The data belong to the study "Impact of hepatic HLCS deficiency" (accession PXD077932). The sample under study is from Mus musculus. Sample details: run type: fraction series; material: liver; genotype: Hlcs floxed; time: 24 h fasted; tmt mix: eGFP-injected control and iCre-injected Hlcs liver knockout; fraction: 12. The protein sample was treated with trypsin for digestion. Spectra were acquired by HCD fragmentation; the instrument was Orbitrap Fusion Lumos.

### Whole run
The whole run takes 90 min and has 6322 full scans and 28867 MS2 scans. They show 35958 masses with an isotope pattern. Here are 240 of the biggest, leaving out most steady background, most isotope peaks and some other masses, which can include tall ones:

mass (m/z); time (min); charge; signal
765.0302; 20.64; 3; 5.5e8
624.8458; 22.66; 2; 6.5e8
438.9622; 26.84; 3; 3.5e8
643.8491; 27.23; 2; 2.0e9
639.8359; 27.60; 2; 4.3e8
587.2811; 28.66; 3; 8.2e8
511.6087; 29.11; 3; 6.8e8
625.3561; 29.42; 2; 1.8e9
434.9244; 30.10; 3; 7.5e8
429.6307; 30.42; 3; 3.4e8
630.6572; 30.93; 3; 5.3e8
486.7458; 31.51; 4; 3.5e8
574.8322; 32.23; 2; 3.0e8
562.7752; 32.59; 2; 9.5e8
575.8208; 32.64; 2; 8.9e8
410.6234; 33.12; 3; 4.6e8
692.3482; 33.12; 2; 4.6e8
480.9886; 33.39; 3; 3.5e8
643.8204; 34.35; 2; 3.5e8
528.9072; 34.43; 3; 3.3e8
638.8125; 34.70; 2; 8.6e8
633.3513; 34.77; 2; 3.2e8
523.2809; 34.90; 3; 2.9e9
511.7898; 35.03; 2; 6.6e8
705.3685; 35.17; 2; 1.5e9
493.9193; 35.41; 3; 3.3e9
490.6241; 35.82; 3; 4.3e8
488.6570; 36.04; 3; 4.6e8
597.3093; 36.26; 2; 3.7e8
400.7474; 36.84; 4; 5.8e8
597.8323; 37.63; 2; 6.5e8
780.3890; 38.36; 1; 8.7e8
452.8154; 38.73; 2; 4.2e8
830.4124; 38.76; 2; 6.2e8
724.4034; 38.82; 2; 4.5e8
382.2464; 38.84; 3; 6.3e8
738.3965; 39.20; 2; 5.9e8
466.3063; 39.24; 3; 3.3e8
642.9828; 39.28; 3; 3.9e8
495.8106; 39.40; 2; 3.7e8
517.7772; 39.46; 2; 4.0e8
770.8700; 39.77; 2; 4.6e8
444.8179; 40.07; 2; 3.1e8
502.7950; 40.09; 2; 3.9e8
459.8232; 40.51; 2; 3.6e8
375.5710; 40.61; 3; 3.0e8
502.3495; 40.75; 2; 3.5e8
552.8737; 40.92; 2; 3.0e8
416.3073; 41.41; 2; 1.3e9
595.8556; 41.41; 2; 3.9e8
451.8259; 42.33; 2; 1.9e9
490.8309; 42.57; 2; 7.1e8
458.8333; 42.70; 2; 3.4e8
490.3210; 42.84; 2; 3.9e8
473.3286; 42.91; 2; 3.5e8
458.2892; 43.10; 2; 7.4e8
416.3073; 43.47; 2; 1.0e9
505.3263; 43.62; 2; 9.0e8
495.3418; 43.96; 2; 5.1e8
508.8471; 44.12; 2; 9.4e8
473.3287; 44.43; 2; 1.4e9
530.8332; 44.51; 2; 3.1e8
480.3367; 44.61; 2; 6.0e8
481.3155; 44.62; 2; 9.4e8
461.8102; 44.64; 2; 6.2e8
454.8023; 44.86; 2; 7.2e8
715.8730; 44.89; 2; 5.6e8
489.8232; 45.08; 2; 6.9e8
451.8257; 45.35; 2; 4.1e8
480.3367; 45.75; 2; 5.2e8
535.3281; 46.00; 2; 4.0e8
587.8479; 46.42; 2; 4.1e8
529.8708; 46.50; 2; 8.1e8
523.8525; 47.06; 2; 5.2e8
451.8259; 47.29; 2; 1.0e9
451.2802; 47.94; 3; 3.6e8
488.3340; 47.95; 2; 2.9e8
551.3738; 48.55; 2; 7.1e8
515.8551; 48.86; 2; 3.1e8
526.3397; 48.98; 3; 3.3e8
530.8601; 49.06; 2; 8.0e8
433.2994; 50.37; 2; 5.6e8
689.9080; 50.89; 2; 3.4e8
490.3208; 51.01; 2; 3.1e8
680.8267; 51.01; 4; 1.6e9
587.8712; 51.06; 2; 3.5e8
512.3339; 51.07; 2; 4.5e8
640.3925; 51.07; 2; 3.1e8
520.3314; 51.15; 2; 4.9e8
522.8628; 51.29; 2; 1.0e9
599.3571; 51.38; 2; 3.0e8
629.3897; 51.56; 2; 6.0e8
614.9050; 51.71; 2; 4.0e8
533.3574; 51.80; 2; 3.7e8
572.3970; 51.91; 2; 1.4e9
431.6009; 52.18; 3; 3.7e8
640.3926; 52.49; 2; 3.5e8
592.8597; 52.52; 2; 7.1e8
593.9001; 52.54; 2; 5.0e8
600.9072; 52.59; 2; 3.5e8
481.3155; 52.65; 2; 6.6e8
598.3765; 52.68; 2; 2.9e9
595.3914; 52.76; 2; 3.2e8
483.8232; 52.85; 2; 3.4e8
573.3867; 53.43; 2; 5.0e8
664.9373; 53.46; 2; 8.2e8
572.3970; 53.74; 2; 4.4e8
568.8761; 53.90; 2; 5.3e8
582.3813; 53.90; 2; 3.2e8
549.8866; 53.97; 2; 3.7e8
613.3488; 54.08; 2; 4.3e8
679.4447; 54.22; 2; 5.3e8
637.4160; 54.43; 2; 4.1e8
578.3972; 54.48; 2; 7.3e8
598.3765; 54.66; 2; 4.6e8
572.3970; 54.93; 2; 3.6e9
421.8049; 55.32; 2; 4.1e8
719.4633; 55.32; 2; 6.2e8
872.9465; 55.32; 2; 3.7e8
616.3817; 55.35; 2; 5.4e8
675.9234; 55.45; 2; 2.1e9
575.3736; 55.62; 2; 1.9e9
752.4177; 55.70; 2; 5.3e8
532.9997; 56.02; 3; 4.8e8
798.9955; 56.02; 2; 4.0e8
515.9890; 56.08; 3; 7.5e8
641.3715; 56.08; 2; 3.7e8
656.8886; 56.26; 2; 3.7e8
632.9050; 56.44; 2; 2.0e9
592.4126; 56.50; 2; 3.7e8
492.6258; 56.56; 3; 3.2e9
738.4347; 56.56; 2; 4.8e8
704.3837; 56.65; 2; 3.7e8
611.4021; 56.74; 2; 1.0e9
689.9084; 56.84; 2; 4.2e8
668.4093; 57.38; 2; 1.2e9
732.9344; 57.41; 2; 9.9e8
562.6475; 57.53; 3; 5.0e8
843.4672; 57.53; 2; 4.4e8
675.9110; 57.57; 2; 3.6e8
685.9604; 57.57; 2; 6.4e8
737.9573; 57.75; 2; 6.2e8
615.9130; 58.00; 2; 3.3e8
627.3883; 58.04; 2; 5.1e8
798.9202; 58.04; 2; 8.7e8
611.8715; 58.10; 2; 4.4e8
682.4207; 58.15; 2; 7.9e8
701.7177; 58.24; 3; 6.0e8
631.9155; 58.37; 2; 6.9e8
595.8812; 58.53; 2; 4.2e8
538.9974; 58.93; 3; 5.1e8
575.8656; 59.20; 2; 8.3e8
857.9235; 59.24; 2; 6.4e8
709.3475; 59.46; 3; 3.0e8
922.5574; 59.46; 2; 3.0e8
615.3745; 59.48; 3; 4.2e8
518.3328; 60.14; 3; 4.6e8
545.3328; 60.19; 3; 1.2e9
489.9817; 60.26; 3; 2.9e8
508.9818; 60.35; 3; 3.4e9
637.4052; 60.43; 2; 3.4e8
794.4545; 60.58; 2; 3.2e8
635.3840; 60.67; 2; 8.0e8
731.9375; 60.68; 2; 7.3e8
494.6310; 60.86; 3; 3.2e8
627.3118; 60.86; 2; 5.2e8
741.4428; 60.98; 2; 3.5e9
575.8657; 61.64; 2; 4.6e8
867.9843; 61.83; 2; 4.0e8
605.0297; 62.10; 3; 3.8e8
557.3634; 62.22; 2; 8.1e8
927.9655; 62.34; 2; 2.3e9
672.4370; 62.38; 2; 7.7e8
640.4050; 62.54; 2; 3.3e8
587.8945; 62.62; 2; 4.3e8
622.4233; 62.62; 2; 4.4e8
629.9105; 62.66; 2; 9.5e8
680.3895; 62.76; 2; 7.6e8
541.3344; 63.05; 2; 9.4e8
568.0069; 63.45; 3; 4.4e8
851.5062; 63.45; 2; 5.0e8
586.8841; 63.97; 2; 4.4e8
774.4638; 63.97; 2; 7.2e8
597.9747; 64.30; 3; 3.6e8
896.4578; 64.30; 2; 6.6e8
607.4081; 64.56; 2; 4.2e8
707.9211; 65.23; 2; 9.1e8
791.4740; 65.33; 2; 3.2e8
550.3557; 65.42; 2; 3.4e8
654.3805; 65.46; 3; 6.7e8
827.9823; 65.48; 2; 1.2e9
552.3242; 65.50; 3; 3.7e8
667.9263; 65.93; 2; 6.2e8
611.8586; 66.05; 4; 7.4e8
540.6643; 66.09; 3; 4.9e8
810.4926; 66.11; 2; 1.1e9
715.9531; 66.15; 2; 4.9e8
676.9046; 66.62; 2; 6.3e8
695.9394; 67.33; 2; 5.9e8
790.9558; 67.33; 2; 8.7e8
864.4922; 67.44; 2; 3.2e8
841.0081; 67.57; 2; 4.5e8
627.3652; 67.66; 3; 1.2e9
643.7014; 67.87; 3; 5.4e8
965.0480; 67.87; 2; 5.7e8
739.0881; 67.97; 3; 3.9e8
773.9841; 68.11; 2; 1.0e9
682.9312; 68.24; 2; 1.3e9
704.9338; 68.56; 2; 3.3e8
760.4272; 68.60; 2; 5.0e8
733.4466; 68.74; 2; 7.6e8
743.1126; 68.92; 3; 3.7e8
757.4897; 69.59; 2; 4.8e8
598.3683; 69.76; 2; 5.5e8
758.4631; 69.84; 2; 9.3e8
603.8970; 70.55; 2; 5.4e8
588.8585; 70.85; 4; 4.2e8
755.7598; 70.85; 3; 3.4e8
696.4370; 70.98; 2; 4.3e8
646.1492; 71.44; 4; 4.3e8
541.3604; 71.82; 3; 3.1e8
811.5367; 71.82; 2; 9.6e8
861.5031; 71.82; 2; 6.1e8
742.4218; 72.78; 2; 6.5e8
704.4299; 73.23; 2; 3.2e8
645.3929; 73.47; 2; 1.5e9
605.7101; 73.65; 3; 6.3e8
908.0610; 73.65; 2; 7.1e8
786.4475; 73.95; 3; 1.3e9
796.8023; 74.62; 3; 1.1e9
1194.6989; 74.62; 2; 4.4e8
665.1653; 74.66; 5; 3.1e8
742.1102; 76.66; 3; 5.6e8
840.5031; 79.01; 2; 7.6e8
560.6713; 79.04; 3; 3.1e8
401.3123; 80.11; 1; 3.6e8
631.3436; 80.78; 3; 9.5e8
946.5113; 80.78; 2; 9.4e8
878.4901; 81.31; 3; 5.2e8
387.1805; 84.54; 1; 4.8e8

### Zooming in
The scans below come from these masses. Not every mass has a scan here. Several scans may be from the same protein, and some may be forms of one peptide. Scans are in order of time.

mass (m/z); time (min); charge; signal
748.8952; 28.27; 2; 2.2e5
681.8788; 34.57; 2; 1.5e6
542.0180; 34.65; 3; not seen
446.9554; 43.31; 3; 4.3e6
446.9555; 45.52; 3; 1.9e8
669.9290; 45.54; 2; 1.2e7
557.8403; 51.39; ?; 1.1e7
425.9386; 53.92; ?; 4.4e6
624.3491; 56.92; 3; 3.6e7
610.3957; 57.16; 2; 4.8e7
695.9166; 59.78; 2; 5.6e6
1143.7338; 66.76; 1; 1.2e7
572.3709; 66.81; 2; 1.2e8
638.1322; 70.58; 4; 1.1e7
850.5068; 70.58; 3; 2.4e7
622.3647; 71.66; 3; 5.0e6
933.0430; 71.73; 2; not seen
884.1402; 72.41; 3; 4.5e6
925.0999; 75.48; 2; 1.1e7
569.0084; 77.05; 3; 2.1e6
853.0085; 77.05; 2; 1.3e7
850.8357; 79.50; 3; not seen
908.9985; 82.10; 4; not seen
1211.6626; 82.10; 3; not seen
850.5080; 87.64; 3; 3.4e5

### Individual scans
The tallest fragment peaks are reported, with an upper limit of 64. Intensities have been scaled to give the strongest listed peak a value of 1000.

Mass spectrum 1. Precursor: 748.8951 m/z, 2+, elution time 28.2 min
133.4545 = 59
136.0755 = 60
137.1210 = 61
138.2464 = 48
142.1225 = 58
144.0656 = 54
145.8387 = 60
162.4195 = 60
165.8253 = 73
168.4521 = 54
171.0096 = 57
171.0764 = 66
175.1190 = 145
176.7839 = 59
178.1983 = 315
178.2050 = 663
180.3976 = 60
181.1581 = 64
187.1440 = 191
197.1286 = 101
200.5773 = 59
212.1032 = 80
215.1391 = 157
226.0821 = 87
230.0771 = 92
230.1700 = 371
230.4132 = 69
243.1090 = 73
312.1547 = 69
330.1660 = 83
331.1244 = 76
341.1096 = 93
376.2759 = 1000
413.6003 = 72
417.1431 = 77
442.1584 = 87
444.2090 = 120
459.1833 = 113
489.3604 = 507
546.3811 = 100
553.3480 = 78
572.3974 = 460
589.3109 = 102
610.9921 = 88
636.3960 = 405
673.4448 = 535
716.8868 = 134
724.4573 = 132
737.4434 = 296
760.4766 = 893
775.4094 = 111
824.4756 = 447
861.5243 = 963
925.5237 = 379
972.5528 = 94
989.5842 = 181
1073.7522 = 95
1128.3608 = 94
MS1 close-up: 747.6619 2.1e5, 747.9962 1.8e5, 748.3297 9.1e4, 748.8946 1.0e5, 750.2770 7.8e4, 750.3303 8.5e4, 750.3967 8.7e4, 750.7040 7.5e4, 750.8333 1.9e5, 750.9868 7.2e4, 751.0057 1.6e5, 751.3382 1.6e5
Match: LTDNQTSTM(+15.99)IK(+229.16)
ID confidence: high
Not ruled out: -
Peak annotations: 187.1440 a2; 197.1286 b2-H2O; 215.1391 b2; 230.1700 tag ion; 312.1547 b3-H2O; 330.1660 b3; 331.1244 int. TDN; 376.2759 y1; 444.2090 b4; 459.1833 int. TDNQ; 489.3604 y2; 572.3974 y3-CH4SO; 636.3960 y3; 673.4448 y4-CH4SO; 737.4434 y4; 760.4766 y5-CH4SO; 824.4756 y5; 861.5243 y6-CH4SO; 925.5237 y6; 989.5842 y7-CH4SO

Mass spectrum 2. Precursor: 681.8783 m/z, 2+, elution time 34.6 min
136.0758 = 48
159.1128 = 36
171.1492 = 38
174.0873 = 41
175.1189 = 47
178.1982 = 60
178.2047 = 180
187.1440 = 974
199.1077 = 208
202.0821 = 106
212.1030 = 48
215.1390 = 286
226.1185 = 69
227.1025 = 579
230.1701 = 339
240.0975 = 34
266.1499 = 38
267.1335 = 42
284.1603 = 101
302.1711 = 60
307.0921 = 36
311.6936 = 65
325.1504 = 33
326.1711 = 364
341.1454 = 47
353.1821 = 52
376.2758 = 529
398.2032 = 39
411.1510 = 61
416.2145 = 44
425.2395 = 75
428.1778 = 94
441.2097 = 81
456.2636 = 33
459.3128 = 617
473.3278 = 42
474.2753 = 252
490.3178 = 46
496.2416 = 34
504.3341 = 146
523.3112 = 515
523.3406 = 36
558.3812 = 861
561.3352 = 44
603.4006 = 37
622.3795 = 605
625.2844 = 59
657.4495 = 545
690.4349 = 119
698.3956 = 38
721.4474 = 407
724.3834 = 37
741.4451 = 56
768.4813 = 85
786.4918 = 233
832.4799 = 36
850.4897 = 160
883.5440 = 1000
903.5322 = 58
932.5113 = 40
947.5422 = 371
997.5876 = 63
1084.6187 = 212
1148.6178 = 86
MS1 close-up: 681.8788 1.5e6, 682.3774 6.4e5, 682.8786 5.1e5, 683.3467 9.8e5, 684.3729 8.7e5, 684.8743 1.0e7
Match: TISNPEVVM(+15.99)K(+229.16)
ID confidence: high
Not ruled out: -
Peak annotations: 187.1440 a2; 215.1390 b2; 230.1701 tag ion; 284.1603 b3-H2O; 302.1711 b3; 326.1711 int. PEV; 341.1454 int. NPE; 376.2758 y1; 398.2032 b4-H2O; 416.2145 b4; 425.2395 int. PEVV; 428.1778 int. SNPE; 459.3128 y2-CH4SO; 474.2753 y6 2+; 496.2416 b5-NH3; 523.3112 y2; 558.3812 y3-CH4SO; 622.3795 y3; 625.2844 b6-NH3; 657.4495 y4-CH4SO; 721.4474 y4; 786.4918 y5-CH4SO; 832.4799 y5-H2O; 850.4897 y5; 883.5440 y6-CH4SO; 947.5422 y6; 997.5876 y7-CH4SO; 1084.6187 y8-CH4SO; 1148.6178 y8

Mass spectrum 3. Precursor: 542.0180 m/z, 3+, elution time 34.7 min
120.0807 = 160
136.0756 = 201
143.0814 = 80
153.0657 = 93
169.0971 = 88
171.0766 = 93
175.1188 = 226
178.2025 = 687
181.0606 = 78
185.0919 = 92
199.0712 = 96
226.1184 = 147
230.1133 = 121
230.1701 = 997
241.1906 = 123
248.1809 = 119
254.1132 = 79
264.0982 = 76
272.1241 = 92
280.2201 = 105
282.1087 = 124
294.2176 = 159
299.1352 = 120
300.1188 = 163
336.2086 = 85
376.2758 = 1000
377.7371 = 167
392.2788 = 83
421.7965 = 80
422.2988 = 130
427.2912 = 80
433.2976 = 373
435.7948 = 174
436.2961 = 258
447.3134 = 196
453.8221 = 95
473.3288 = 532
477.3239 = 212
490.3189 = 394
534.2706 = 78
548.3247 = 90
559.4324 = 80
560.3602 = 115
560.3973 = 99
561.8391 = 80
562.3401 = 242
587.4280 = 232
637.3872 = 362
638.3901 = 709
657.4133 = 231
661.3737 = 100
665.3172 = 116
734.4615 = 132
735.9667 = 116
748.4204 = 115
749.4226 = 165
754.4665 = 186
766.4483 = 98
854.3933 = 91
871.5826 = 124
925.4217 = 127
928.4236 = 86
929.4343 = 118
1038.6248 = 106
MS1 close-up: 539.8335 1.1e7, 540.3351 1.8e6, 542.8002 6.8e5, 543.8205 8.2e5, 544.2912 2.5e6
Match: (+229.16)-K(+229.16)PVSPPSPK(+229.16)
ID confidence: high
Not ruled out: -
Peak annotations: 230.1701 tag ion; 294.2176 b1 2+; 376.2758 y1; 377.7371 y5 2+; 392.2788 b3 2+; 435.7948 b4 2+; 473.3288 y2; 559.4324 a1; 560.3602 y3; 587.4280 b1; 657.4133 y4; 754.4665 y5

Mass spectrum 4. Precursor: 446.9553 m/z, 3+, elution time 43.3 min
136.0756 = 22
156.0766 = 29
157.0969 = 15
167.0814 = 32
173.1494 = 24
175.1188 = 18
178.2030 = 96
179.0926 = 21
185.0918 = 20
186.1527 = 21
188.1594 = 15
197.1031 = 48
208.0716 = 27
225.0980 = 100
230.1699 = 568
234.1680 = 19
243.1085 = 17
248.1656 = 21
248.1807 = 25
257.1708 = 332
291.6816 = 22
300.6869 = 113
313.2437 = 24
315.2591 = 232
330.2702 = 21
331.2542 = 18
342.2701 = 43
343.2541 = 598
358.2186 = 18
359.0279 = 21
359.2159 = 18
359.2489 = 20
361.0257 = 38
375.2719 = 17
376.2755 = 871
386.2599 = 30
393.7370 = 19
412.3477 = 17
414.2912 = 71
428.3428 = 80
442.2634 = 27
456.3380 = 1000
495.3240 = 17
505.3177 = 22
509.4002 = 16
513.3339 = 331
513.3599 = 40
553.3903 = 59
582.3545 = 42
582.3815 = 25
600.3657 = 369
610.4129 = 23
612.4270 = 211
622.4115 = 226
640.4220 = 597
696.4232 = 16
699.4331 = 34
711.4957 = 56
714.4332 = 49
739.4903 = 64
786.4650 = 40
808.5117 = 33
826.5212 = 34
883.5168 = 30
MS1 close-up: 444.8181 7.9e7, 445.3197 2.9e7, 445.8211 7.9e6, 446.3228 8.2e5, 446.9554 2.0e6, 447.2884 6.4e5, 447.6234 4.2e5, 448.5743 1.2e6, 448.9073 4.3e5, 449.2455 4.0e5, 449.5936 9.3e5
Match: (+229.16)-ILPSVSHK(+229.16)
ID confidence: fairly high
Not ruled out: -
Peak annotations: 157.0969 int. PS-CO; 167.0814 int. PS-H2O; 185.0918 int. PS; 197.1031 int. SH-CO; 225.0980 int. SH; 230.1699 tag ion; 257.1708 y2 2+; 291.6816 y3-H2O 2+; 300.6869 y3 2+; 315.2591 a1; 343.2541 b1; 359.2489 y1-NH3; 376.2755 y1; 393.7370 y5 2+; 428.3428 a2; 442.2634 y6 2+; 456.3380 b2; 495.3240 y2-H2O; 513.3339 y2; 553.3903 b3; 582.3545 y3-H2O; 600.3657 y3; 612.4270 a4; 622.4115 b4-H2O; 640.4220 b4; 699.4331 y4; 711.4957 a5; 739.4903 b5; 786.4650 y5; 808.5117 b6-H2O; 826.5212 b6; 883.5168 y6

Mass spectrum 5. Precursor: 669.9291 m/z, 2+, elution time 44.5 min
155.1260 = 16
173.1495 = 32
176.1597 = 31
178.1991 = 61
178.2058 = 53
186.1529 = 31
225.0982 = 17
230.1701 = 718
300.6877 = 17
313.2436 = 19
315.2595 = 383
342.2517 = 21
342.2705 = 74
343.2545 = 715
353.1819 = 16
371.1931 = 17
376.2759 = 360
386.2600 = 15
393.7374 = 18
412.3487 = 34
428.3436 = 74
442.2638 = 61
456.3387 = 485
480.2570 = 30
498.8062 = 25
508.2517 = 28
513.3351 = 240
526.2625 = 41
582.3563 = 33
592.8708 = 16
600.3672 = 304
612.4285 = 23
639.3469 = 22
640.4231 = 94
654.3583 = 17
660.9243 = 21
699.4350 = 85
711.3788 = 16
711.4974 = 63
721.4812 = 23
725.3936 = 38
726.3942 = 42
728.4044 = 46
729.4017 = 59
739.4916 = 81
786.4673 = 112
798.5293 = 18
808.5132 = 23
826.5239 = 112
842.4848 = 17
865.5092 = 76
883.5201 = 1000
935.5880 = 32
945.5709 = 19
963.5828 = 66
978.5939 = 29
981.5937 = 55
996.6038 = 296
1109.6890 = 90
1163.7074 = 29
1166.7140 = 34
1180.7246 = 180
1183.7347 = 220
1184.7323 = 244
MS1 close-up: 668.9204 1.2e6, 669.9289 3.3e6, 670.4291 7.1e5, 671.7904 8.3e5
Same neutral mass as scan 4, in a different charge state. The peaks in common include scan 4's y1, y2, y3, y4, y5, y5 2+, y6 and y6 2+.
Match: (+229.16)-ILPSVSHK(+229.16)
ID confidence: fairly high
Not ruled out: -
Peak annotations: 225.0982 int. SH; 230.1701 tag ion; 315.2595 a1; 343.2545 b1; 371.1931 int. PSVS; 376.2759 y1; 393.7374 y5 2+; 428.3436 a2; 442.2638 y6 2+; 456.3387 b2; 498.8062 y7 2+; 508.2517 int. PSVSH; 513.3351 y2; 582.3563 y3-H2O; 600.3672 y3; 612.4285 a4; 640.4231 b4; 660.9243 prec-H2O 2+; 699.4350 y4; 711.4974 a5; 721.4812 b5-H2O; 739.4916 b5; 786.4673 y5; 798.5293 a6; 808.5132 b6-H2O; 826.5239 b6; 865.5092 y6-H2O; 883.5201 y6; 935.5880 a7; 945.5709 b7-H2O; 963.5828 b7; 978.5939 y7-H2O; 996.6038 y7

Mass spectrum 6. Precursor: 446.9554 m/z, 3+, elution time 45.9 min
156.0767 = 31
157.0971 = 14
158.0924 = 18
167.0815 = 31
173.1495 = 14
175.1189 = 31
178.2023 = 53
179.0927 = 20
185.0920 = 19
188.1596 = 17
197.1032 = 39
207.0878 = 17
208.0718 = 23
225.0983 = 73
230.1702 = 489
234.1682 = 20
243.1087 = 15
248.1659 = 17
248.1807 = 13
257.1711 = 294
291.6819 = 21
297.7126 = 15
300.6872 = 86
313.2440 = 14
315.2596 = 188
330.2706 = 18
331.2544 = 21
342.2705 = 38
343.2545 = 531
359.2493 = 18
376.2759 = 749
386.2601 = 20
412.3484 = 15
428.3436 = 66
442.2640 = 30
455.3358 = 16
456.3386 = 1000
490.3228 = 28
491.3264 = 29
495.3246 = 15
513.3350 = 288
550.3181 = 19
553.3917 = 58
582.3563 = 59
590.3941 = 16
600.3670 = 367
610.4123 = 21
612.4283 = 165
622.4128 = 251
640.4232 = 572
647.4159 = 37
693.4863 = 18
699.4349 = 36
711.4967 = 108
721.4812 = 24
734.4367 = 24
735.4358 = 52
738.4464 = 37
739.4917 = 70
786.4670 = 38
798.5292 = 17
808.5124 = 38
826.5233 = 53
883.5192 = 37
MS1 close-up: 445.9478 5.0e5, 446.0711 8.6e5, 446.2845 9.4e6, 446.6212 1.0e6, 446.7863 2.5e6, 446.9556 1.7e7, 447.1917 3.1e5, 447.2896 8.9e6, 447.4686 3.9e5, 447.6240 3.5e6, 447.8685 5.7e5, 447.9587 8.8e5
Same precursor as scan 4, but 3 min later. Recurring here: scan 4's y2, y2 2+, y3, y3 2+, y4, y5, y6 and y6 2+.
Match: (+229.16)-ILPSVSHK(+229.16)
ID confidence: fairly high
Not ruled out: -
Peak annotations: 157.0971 int. PS-CO; 167.0815 int. PS-H2O; 185.0920 int. PS; 197.1032 int. SH-CO; 207.0878 int. SH-H2O; 225.0983 int. SH; 230.1702 tag ion; 257.1711 y2 2+; 291.6819 y3-H2O 2+; 300.6872 y3 2+; 315.2596 a1; 343.2545 b1; 359.2493 y1-NH3; 376.2759 y1; 428.3436 a2; 442.2640 y6 2+; 456.3386 b2; 495.3246 y2-H2O; 513.3350 y2; 553.3917 b3; 582.3563 y3-H2O; 600.3670 y3; 612.4283 a4; 622.4128 b4-H2O; 640.4232 b4; 699.4349 y4; 711.4967 a5; 721.4812 b5-H2O; 739.4917 b5; 786.4670 y5; 798.5292 a6; 808.5124 b6-H2O; 826.5233 b6; 883.5192 y6

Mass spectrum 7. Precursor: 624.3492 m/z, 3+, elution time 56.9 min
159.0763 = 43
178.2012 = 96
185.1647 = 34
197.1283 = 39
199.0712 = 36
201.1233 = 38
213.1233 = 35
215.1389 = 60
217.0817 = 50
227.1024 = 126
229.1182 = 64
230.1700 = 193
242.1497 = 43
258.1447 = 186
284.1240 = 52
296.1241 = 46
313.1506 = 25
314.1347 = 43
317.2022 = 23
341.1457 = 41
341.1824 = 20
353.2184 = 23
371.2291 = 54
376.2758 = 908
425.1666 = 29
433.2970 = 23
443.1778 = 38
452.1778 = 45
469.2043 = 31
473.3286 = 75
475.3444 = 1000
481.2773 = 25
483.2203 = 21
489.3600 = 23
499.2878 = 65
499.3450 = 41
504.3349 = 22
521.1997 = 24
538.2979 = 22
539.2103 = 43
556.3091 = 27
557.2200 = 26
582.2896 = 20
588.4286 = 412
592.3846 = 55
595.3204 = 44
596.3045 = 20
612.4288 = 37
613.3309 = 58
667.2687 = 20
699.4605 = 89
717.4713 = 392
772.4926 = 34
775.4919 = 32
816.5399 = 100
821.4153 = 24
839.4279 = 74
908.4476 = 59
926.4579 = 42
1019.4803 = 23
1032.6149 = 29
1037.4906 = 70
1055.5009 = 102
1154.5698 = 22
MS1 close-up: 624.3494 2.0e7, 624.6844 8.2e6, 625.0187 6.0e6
Match: TGVLQGGPESEVEIVK(+229.16)
ID confidence: high
Not ruled out: -
Peak annotations: 159.0763 b2; 199.0712 int. ES-H2O; 201.1233 int. EV-CO; 217.0817 int. ES; 227.1024 int. PE; 229.1182 int. EV; 230.1700 tag ion; 242.1497 int. LQ; 258.1447 b3; 284.1240 int. GPE; 296.1241 int. PES-H2O; 314.1347 int. PES; 341.1457 int. GGPE; 353.2184 b4-H2O; 371.2291 b4; 376.2758 y1; 443.1778 int. PESE; 475.3444 y2; 481.2773 b5-H2O; 499.2878 b5; 538.2979 b6-H2O; 556.3091 b6; 588.4286 y3; 595.3204 b7-H2O; 596.3045 b7-NH3; 613.3309 b7; 699.4605 y4-H2O; 717.4713 y4; 816.5399 y5; 821.4153 b9-H2O; 839.4279 b9; 908.4476 b10-H2O; 926.4579 b10; 1032.6149 y7; 1037.4906 b11-H2O; 1055.5009 b11; 1154.5698 b12

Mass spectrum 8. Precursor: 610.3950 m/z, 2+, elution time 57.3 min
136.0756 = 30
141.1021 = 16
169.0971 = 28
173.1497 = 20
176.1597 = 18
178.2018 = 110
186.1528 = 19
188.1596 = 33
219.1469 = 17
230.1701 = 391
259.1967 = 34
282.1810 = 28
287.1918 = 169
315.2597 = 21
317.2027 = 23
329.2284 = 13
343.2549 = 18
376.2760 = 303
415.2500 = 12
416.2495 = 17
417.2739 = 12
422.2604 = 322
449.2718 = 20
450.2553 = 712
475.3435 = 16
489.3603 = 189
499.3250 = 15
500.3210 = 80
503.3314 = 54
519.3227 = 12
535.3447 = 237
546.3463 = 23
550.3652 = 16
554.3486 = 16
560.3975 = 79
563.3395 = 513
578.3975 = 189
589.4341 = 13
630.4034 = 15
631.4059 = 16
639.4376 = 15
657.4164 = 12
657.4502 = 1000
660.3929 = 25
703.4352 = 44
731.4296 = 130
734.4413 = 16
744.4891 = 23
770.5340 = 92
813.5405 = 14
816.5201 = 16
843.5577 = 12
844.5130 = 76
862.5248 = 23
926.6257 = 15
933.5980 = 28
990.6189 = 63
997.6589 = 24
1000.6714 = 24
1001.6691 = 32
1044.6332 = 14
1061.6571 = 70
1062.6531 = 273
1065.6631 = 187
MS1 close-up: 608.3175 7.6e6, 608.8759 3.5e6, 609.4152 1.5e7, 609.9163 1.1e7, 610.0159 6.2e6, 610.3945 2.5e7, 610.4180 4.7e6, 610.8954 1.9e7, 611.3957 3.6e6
Match: (+229.16)-GYIPALK(+229.16)
ID confidence: high
Not ruled out: -
Peak annotations: 136.0756 imm(Y); 141.1021 int. PA-CO; 169.0971 int. PA; 230.1701 tag ion; 259.1967 a1; 282.1810 int. IPA; 287.1918 b1; 329.2284 y4 2+; 376.2760 y1; 422.2604 a2; 450.2553 b2; 489.3603 y2; 535.3447 a3; 560.3975 y3; 563.3395 b3; 639.4376 y4-H2O; 657.4502 y4; 660.3929 b4; 703.4352 a5; 731.4296 b5; 770.5340 y5; 816.5201 a6; 844.5130 b6; 933.5980 y6

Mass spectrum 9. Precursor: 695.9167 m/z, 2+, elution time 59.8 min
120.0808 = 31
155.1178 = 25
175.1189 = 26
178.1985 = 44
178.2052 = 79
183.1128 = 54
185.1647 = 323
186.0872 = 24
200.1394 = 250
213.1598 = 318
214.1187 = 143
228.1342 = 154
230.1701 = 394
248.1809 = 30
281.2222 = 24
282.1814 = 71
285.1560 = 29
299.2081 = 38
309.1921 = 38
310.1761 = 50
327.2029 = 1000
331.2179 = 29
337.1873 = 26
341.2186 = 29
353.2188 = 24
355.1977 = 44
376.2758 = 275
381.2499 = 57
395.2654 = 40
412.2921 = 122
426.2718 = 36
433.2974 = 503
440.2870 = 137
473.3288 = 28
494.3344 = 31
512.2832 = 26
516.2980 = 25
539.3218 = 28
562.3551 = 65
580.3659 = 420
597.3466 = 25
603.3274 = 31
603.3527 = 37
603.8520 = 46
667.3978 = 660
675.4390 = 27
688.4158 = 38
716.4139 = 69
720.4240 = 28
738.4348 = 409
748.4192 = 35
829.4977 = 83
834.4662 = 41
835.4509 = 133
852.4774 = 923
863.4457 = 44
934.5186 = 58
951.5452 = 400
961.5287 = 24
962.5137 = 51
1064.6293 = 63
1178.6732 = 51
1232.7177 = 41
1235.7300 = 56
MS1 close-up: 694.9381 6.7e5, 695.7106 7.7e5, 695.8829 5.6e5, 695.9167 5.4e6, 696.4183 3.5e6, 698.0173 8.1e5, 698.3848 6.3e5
Match: LVNLVNASFGK(+229.16)
ID confidence: high
Not ruled out: -
Peak annotations: 120.0808 imm(F); 185.1647 a2; 186.0872 int. NA; 200.1394 int. NL-CO; 213.1598 b2; 214.1187 int. VN; 228.1342 int. NL; 230.1701 tag ion; 285.1560 int. VNA; 299.2081 a3; 309.1921 b3-H2O; 310.1761 b3-NH3; 327.2029 b3; 376.2758 y1; 412.2921 a4; 426.2718 int. VNLV; 433.2974 y2; 440.2870 b4; 562.3551 y3-H2O; 580.3659 y3; 667.3978 y4; 720.4240 y5-H2O; 738.4348 y5; 834.4662 y6-H2O; 835.4509 y6-NH3; 852.4774 y6; 934.5186 y7-NH3; 951.5452 y7; 1064.6293 y8; 1178.6732 y9

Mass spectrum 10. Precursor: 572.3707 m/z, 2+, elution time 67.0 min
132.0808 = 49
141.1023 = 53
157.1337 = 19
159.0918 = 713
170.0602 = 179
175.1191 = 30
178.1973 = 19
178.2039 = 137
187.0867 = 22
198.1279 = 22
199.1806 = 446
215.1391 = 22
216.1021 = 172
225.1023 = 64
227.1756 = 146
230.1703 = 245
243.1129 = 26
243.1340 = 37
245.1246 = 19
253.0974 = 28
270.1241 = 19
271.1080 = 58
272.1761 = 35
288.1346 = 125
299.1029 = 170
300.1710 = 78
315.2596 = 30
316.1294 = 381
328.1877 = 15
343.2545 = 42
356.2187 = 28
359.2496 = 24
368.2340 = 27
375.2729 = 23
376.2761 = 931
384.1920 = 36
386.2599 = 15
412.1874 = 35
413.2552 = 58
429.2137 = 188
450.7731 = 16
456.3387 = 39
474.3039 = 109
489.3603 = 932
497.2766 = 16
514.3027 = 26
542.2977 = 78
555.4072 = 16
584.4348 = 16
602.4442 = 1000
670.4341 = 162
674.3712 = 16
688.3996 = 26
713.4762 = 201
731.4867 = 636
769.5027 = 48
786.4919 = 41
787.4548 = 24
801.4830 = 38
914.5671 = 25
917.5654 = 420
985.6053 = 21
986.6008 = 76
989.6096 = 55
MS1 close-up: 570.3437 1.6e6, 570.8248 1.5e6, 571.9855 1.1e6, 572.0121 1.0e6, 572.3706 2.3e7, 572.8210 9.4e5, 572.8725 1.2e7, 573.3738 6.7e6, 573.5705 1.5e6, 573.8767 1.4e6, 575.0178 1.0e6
Match: (+229.16)-LIVDVLSR
ID confidence: fairly high
Not ruled out: -
Peak annotations: 175.1191 y1; 230.1703 tag ion; 245.1246 y2-NH3; 315.2596 a1; 343.2545 b1; 456.3387 b2; 474.3039 y4; 555.4072 b3; 670.4341 b4; 688.3996 y6; 769.5027 b5; 801.4830 y7

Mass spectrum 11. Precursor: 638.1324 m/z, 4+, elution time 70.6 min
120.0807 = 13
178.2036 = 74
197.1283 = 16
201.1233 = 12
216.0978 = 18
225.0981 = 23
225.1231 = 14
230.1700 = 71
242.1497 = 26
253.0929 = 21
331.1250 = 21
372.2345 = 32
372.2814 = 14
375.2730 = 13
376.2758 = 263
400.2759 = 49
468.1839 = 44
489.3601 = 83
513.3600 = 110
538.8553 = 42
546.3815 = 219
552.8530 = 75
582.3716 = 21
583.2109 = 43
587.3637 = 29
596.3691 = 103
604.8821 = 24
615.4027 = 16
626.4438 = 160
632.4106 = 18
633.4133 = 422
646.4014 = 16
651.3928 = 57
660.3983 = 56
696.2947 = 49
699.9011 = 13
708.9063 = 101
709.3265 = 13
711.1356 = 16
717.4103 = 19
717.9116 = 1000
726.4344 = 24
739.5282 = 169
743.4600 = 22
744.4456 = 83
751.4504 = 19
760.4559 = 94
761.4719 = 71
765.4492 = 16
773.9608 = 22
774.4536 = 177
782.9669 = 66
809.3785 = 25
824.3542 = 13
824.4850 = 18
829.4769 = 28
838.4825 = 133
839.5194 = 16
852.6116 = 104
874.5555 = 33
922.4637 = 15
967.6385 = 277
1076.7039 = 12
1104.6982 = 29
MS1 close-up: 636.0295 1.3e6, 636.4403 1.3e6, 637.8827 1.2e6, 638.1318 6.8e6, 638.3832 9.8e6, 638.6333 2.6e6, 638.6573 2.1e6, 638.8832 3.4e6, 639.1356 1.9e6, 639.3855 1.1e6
Match: (+229.16)-GLILLIDHSQDIQLQSGLK(+229.16)
ID confidence: high
Not ruled out: -
Peak annotations: 216.0978 int. SQ; 225.0981 int. HS; 230.1700 tag ion; 242.1497 int. IQ; 253.0929 int. DH; 331.1250 int. SQD; 372.2345 y5-H2O 2+; 372.2814 a2; 376.2758 y1; 400.2759 b2; 468.1839 int. DHSQ; 489.3601 y2; 513.3600 b3; 546.3815 y3; 552.8530 b8 2+; 587.3637 b9-H2O 2+; 596.3691 b9 2+; 615.4027 y4-H2O; 626.4438 b4; 633.4133 y4; 651.3928 b10-H2O 2+; 660.3983 b10 2+; 708.9063 b11-H2O 2+; 717.9116 b11 2+; 739.5282 b5; 743.4600 y5-H2O; 744.4456 y5-NH3; 761.4719 y5; 765.4492 b12-H2O 2+; 774.4536 b12 2+; 829.4769 b13-H2O 2+; 838.4825 b13 2+; 852.6116 b6; 874.5555 y6; 967.6385 b7; 1076.7039 a8; 1104.6982 b8

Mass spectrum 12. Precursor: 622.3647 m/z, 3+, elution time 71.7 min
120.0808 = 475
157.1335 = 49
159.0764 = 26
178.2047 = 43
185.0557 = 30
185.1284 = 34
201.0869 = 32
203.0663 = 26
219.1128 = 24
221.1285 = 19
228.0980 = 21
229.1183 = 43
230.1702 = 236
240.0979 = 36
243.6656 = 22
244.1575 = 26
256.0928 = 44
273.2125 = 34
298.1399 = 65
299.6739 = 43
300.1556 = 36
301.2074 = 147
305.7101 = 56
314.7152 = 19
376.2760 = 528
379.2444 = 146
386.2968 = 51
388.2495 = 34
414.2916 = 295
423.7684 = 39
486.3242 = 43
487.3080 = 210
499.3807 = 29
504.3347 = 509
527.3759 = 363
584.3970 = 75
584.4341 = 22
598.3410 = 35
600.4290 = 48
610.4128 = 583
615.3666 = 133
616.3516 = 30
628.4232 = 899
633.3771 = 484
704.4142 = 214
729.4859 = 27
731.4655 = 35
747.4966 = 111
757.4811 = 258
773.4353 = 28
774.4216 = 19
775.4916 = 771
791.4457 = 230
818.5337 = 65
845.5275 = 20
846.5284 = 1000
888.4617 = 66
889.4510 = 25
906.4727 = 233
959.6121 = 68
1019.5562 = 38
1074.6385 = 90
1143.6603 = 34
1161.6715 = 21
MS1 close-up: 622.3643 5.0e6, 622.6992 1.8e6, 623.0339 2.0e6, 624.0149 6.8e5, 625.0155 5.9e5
Match: (+229.16)-AILTFALDSAEQK(+229.16)
ID confidence: high
Not ruled out: -
Peak annotations: 120.0808 imm(F); 157.1335 int. AL-CO; 159.0764 int. SA; 185.0557 int. DS-H2O; 185.1284 int. AL; 201.0869 int. AE; 203.0663 int. DS; 219.1128 int. FA; 229.1183 int. LD; 230.1702 tag ion; 244.1575 y2-NH3 2+; 273.2125 a1; 300.1556 int. ALD; 301.2074 b1; 376.2760 y1; 386.2968 a2; 414.2916 b2; 486.3242 y2-H2O; 487.3080 y2-NH3; 499.3807 a3; 504.3347 y2; 527.3759 b3; 600.4290 a4; 610.4128 b4-H2O; 615.3666 y3-H2O; 628.4232 b4; 633.3771 y3; 704.4142 y4; 747.4966 a5; 757.4811 b5-H2O; 773.4353 y5-H2O; 774.4216 y5-NH3; 775.4916 b5; 791.4457 y5; 818.5337 a6; 846.5284 b6; 888.4617 y6-H2O; 889.4510 y6-NH3; 906.4727 y6; 959.6121 b7; 1019.5562 y7; 1074.6385 b8; 1143.6603 b9-H2O; 1161.6715 b9

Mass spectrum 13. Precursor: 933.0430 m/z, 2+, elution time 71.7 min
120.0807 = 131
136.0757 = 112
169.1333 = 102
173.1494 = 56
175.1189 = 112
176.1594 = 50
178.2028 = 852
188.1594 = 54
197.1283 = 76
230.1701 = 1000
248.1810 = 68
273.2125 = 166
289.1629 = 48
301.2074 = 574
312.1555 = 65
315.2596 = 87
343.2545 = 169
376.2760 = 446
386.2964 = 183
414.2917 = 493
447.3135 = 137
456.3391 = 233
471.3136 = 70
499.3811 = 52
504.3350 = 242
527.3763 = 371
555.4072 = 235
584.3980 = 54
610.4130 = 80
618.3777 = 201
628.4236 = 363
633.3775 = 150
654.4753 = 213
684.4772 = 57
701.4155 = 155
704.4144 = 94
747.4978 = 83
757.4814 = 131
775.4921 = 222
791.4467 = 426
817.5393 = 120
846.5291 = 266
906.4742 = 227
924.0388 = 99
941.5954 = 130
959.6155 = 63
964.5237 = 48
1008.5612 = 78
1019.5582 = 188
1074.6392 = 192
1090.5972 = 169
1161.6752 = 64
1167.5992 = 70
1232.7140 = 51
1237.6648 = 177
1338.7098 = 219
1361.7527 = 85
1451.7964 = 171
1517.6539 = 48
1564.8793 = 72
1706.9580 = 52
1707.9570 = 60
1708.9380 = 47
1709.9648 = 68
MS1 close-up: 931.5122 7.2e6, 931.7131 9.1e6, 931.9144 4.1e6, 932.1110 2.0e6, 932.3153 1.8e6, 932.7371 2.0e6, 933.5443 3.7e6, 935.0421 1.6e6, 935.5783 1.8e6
The same neutral mass as scan 12, in a different charge state and at about the same time. The peaks in common include that scan's b9, y1, y2, y3, y4, y5, y6 and y7.
Match: (+229.16)-AILTFALDSAEQK(+229.16)
ID confidence: high
Not ruled out: -
Peak annotations: 120.0807 imm(F); 230.1701 tag ion; 273.2125 a1; 301.2074 b1; 376.2760 y1; 386.2964 a2; 414.2917 b2; 499.3811 a3; 504.3350 y2; 527.3763 b3; 610.4130 b4-H2O; 628.4236 b4; 633.3775 y3; 704.4144 y4; 747.4978 a5; 757.4814 b5-H2O; 775.4921 b5; 791.4467 y5; 846.5291 b6; 906.4742 y6; 924.0388 prec-H2O 2+; 941.5954 b7-H2O; 959.6155 b7; 1019.5582 y7; 1074.6392 b8; 1090.5972 y8; 1161.6752 b9; 1232.7140 b10; 1237.6648 y9; 1338.7098 y10; 1361.7527 b11; 1451.7964 y11; 1564.8793 y12

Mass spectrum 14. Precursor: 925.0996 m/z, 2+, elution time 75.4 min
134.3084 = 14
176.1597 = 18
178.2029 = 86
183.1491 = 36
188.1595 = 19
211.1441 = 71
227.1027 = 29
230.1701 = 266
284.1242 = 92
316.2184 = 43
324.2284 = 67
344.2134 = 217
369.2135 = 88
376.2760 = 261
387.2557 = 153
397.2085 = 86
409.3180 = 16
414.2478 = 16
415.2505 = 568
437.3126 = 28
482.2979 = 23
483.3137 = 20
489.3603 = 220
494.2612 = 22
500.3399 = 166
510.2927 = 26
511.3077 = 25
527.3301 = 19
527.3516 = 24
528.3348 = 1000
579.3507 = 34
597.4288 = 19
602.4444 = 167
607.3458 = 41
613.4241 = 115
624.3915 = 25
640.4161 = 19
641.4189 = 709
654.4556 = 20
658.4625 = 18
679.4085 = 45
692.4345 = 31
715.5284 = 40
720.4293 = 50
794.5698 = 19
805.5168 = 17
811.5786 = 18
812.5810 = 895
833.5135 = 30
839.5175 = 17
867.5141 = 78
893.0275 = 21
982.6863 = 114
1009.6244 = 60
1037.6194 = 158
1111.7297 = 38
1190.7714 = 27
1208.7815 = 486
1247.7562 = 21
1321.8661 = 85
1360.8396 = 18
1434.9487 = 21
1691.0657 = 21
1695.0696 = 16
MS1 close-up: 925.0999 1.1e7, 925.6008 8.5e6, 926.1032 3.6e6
Match: (+229.16)-NALLPEGIPLLLK(+229.16)
ID confidence: high
Not ruled out: -
Peak annotations: 183.1491 int. LP-CO; 211.1441 int. LP; 227.1027 int. PE; 230.1701 tag ion; 284.1242 int. PEG; 316.2184 a1; 324.2284 int. LLP; 344.2134 b1; 376.2760 y1; 387.2557 a2; 397.2085 int. LPEG; 415.2505 b2; 437.3126 int. IPLL; 489.3603 y2; 494.2612 int. PEGIP; 500.3399 a3; 511.3077 b3-NH3; 528.3348 b3; 602.4444 y3; 607.3458 int. PEGIPL; 613.4241 a4; 624.3915 b4-NH3; 641.4189 b4; 715.5284 y4; 812.5810 y5; 839.5175 a6; 867.5141 b6; 982.6863 y7; 1009.6244 a8; 1037.6194 b8; 1111.7297 y8; 1190.7714 y9-H2O; 1208.7815 y9; 1247.7562 b10; 1321.8661 y10; 1360.8396 b11; 1434.9487 y11

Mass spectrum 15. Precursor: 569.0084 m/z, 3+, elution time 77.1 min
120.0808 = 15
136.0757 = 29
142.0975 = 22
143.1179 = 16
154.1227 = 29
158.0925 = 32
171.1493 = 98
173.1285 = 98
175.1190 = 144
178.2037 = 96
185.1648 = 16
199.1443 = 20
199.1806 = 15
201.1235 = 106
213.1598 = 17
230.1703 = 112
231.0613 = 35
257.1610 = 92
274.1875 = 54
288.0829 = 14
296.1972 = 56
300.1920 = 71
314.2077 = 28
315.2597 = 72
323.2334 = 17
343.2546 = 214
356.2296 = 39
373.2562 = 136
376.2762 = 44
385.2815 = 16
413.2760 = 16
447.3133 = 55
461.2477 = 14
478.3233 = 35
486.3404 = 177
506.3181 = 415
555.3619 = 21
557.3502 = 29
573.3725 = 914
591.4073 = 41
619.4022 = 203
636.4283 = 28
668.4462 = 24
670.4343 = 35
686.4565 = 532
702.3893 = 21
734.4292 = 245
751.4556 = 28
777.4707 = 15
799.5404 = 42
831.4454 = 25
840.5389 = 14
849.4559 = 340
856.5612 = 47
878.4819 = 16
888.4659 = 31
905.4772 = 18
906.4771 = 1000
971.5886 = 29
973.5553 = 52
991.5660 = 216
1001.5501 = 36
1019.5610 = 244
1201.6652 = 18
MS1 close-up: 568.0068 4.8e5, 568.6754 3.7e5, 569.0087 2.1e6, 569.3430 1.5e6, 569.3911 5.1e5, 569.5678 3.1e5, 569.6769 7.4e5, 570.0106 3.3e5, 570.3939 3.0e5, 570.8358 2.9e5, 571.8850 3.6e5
Match: (+229.16)-IYIDDGLISLVVR
ID confidence: high
Not ruled out: -
Peak annotations: 136.0757 imm(Y); 158.0925 y1-NH3; 171.1493 int. VV-CO; 173.1285 int. IS-CO; 175.1190 y1; 185.1648 int. LV-CO; 199.1443 int. VV; 201.1235 int. IS; 213.1598 int. LV; 230.1703 tag ion; 231.0613 int. DD; 257.1610 y2-NH3; 274.1875 y2; 288.0829 int. DDG; 296.1972 int. LIS-H2O; 300.1920 int. SLV; 314.2077 int. LIS; 315.2597 a1; 343.2546 b1; 356.2296 y3-NH3; 373.2562 y3; 413.2760 int. ISLV; 478.3233 a2; 486.3404 y4; 506.3181 b2; 555.3619 y5-H2O; 573.3725 y5; 591.4073 a3; 619.4022 b3; 668.4462 y6-H2O; 686.4565 y6; 734.4292 b4; 799.5404 y7; 831.4454 b5-H2O; 849.4559 b5; 856.5612 y8; 878.4819 a6; 888.4659 b6-H2O; 906.4771 b6; 971.5886 y9; 991.5660 a7; 1001.5501 b7-H2O; 1019.5610 b7; 1201.6652 b9-H2O

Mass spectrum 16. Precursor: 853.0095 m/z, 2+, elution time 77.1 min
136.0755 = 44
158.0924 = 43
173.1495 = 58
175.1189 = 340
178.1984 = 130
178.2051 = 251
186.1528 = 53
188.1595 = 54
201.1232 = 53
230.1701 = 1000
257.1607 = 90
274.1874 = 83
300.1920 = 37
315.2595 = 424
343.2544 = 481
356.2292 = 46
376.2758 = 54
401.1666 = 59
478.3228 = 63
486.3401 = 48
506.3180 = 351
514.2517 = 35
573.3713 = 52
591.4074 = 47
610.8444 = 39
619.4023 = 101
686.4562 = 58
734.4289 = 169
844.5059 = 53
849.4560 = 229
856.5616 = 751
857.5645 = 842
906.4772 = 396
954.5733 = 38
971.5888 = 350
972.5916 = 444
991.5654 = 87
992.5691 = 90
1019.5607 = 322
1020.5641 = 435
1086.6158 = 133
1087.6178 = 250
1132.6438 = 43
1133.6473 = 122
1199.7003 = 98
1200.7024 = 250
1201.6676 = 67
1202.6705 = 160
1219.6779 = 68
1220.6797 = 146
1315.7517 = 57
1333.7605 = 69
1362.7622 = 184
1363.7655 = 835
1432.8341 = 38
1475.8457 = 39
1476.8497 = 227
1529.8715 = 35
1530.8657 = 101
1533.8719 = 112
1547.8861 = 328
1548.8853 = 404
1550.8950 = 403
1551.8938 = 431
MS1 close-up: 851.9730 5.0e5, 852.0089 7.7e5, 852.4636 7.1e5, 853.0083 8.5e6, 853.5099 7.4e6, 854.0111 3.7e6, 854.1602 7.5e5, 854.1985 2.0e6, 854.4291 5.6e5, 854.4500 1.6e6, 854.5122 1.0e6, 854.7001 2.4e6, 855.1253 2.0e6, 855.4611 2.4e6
The same neutral mass as scan 15, at another charge and at about the same time. Shared peaks include scan 15's b7, y1, y2, y4, y5, y6, y8 and y9.
Match: (+229.16)-IYIDDGLISLVVR
ID confidence: high
Not ruled out: -
Peak annotations: 136.0755 imm(Y); 158.0924 y1-NH3; 175.1189 y1; 201.1232 int. IS; 230.1701 tag ion; 257.1607 y2-NH3; 274.1874 y2; 300.1920 int. SLV; 315.2595 a1; 343.2544 b1; 356.2292 y3-NH3; 401.1666 int. IDDG; 478.3228 a2; 486.3401 y4; 506.3180 b2; 573.3713 y5; 591.4074 a3; 619.4023 b3; 686.4562 y6; 734.4289 b4; 849.4560 b5; 856.5616 y8; 906.4772 b6; 971.5888 y9; 991.5654 a7; 992.5691 a7 isotope; 1019.5607 b7; 1086.6158 y10; 1132.6438 b8; 1199.7003 y11; 1201.6676 b9-H2O; 1219.6779 b9; 1362.7622 y12

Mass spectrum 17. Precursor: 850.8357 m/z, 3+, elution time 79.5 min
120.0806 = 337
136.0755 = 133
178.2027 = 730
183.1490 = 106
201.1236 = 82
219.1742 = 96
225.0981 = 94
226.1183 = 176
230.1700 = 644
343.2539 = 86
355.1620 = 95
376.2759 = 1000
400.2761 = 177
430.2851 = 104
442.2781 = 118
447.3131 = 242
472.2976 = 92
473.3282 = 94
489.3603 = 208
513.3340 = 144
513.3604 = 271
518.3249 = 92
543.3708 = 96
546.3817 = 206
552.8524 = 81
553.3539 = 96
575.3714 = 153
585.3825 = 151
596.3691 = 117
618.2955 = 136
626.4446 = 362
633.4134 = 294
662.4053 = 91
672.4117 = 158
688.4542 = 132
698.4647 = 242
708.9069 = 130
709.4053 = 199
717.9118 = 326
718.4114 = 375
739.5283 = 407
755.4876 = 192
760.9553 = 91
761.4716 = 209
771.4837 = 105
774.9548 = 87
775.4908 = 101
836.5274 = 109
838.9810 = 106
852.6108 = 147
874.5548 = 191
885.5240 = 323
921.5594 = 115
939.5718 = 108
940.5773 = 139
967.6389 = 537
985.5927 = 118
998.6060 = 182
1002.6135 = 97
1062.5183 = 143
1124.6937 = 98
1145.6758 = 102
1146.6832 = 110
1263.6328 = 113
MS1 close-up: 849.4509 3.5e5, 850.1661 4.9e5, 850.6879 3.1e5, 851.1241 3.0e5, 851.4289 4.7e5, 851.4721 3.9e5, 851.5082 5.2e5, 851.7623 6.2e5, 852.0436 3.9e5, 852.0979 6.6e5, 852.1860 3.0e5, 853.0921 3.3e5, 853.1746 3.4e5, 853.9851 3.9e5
Compared with scan 11, the neutral mass is about 0.98 Da heavier. Shared peaks include scan 11's b8 2+, b9 2+, y1, y2, y3, y4, y5 and y6. Shifted by that mass, divided by the ion's charge: that scan's b13 2+ to 838.9810.
Match: (+229.16)-GLILLIDHSQ(+0.98)DIQLQSGLK(+229.16)
ID confidence: fairly high
Not ruled out: -
Peak annotations: 225.0981 int. HS; 230.1700 tag ion; 376.2759 y1; 400.2761 b2; 489.3603 y2; 513.3604 b3; 546.3817 y3; 552.8524 b8 2+; 553.3539 b8 2+ isotope; 596.3691 b9 2+; 626.4446 b4; 633.4134 y4; 709.4053 b11-H2O 2+; 739.5283 b5; 761.4716 y5; 838.9810 b13 2+; 852.6108 b6; 874.5548 y6; 967.6389 b7; 985.5927 y7-NH3; 1002.6135 y7

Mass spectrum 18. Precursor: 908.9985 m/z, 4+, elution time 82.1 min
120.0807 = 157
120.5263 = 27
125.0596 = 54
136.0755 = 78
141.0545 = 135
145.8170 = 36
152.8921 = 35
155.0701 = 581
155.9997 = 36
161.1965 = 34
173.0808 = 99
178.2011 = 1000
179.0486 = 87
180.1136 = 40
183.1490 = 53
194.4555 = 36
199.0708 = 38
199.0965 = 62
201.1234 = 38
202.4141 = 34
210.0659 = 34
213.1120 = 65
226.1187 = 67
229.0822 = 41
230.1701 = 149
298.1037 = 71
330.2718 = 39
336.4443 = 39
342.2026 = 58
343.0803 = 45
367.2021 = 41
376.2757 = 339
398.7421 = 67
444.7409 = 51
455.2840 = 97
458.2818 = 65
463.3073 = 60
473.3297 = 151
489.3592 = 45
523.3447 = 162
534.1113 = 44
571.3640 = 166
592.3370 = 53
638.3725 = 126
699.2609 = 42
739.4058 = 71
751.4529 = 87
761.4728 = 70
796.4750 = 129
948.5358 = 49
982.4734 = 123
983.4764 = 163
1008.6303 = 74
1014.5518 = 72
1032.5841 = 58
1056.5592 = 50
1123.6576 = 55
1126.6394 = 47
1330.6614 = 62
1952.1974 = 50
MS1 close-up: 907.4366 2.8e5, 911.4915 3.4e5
Match: (+229.16)-EVLPQLVDAVTSAQTPDSLEAILDFLDFK(+229.16)
ID confidence: fairly high
Not ruled out: -
Peak annotations: 120.0807 imm(F); 230.1701 tag ion; 342.2026 int. ILD; 376.2757 y1; 458.2818 b2; 523.3447 y2; 571.3640 b3; 638.3725 y3; 751.4529 y4; 796.4750 b5; 1008.6303 b7; 1123.6576 b8; 1126.6394 y7

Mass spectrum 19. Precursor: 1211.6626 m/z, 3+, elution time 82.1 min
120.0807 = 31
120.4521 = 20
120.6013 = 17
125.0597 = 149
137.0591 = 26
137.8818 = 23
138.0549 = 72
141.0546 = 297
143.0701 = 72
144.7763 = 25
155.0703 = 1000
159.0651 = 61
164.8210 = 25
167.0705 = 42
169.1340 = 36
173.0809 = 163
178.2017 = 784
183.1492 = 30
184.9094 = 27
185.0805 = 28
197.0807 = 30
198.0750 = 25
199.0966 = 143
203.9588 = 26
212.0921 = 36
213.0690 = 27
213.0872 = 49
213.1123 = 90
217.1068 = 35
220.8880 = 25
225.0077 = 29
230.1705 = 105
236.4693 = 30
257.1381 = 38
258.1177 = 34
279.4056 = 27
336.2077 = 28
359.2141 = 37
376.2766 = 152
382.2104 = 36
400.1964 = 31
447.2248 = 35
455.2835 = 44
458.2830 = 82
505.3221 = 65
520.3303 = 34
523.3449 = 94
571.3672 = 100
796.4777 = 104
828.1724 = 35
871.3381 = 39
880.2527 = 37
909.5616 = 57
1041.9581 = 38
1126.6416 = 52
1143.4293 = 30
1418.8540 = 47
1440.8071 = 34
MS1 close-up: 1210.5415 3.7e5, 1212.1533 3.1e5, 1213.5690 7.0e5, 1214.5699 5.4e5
Same neutral mass as scan 18, in a different charge state and at about the same time. Shared peaks include that scan's b2, b3, b5, y1, y2 and y7.
Match: (+229.16)-EVLPQLVDAVTSAQTPDSLEAILDFLDFK(+229.16)
ID confidence: fairly high
Not ruled out: -
Peak annotations: 120.0807 imm(F); 230.1705 tag ion; 359.2141 b1; 376.2766 y1; 458.2830 b2; 523.3449 y2; 571.3672 b3; 796.4777 b5; 909.5616 b6; 1126.6416 y7

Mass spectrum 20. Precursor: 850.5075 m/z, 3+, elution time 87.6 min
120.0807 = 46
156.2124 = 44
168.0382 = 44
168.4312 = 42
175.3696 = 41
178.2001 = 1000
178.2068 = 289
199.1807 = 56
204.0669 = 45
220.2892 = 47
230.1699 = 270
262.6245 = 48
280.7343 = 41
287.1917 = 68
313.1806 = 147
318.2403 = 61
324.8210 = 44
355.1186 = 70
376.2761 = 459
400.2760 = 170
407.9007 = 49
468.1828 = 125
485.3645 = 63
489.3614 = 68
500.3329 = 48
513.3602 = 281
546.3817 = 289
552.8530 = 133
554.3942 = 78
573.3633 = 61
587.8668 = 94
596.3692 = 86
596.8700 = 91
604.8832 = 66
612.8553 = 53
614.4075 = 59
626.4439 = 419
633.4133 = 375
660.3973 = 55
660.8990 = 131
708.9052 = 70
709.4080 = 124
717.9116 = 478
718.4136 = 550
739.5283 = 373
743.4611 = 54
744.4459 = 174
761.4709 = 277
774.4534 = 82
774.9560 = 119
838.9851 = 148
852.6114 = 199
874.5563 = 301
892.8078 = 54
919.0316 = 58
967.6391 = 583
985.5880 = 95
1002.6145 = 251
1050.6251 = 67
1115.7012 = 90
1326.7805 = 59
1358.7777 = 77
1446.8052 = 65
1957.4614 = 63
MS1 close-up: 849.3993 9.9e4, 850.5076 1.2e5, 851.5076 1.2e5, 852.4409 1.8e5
Same neutral mass as scan 11, in a different charge state, but 17 min later. The peaks in common include scan 11's b11 2+, b12 2+, y1, y2, y3, y4, y5 and y6.
Match: (+229.16)-GLILLIDHSQDIQLQSGLK(+229.16)
ID confidence: high
Not ruled out: -
Peak annotations: 230.1699 tag ion; 287.1917 b1; 376.2761 y1; 400.2760 b2; 468.1828 int. DHSQ; 485.3645 a3; 489.3614 y2; 513.3602 b3; 546.3817 y3; 552.8530 b8 2+; 596.3692 b9 2+; 596.8700 b9 2+ isotope; 626.4439 b4; 633.4133 y4; 660.3973 b10 2+; 708.9052 b11-H2O 2+; 717.9116 b11 2+; 718.4136 b11 2+ isotope; 739.5283 b5; 743.4611 y5-H2O; 744.4459 y5-NH3; 761.4709 y5; 774.4534 b12 2+; 774.9560 b12 2+ isotope; 852.6114 b6; 874.5563 y6; 967.6391 b7; 985.5880 y7-NH3; 1002.6145 y7; 1115.7012 y8; 1358.7777 y10

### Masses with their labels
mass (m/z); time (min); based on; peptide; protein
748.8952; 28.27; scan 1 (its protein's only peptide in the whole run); LTDNQTSTM(+15.99)IK(+229.16); Ago1 (or a close relative) (rests on one peptide)
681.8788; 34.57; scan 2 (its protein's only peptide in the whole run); TISNPEVVM(+15.99)K(+229.16); Afdn (rests on one peptide)
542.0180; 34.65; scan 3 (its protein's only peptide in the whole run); (+229.16)-K(+229.16)PVSPPSPK(+229.16); Fhod1 (rests on one peptide)
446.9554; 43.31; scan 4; (+229.16)-ILPSVSHK(+229.16); Hgd
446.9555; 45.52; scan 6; (+229.16)-ILPSVSHK(+229.16); Hgd
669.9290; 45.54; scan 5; (+229.16)-ILPSVSHK(+229.16); Hgd
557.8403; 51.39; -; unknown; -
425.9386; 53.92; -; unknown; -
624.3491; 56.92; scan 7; TGVLQGGPESEVEIVK(+229.16); Pklr
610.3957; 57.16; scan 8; (+229.16)-GYIPALK(+229.16); Pxmp4
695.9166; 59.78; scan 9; LVNLVNASFGK(+229.16); Nags
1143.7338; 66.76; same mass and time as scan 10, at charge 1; (+229.16)-LIVDVLSR; Nags
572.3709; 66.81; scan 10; (+229.16)-LIVDVLSR; Nags
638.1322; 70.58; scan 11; (+229.16)-GLILLIDHSQDIQLQSGLK(+229.16); Mttp
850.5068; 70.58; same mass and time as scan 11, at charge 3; (+229.16)-GLILLIDHSQDIQLQSGLK(+229.16); Mttp
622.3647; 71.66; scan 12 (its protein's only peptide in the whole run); (+229.16)-AILTFALDSAEQK(+229.16); Exosc5 (rests on one peptide)
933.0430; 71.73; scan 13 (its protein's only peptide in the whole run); (+229.16)-AILTFALDSAEQK(+229.16); Exosc5 (rests on one peptide)
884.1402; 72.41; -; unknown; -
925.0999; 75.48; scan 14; (+229.16)-NALLPEGIPLLLK(+229.16); Mttp
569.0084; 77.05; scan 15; (+229.16)-IYIDDGLISLVVR; Pklr
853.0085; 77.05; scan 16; (+229.16)-IYIDDGLISLVVR; Pklr
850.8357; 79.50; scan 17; (+229.16)-GLILLIDHSQ(+0.98)DIQLQSGLK(+229.16); Mttp
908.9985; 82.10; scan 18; (+229.16)-EVLPQLVDAVTSAQTPDSLEAILDFLDFK(+229.16); Mttp
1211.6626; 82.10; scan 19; (+229.16)-EVLPQLVDAVTSAQTPDSLEAILDFLDFK(+229.16); Mttp
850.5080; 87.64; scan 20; (+229.16)-GLILLIDHSQDIQLQSGLK(+229.16); Mttp

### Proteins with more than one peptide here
- Scans 7, 15 and 16: 2 peptides of Pyruvate kinase PKLR (Pklr, P53657). These scans cover residues 164-179 and 217-229 of its 574 residues.
- Scans 9 and 10: 2 peptides of N-acetylglutamate synthase, mitochondrial (Nags, Q8R4H7). These scans cover residues 328-335 and 384-394 of its 527 residues.
- Scans 11, 14, 17, 18, 19 and 20: 3 peptides of Microsomal triglyceride transfer protein large subunit (Mttp, O08601). These scans cover residues 354-382, 479-491 and 729-747 of its 894 residues.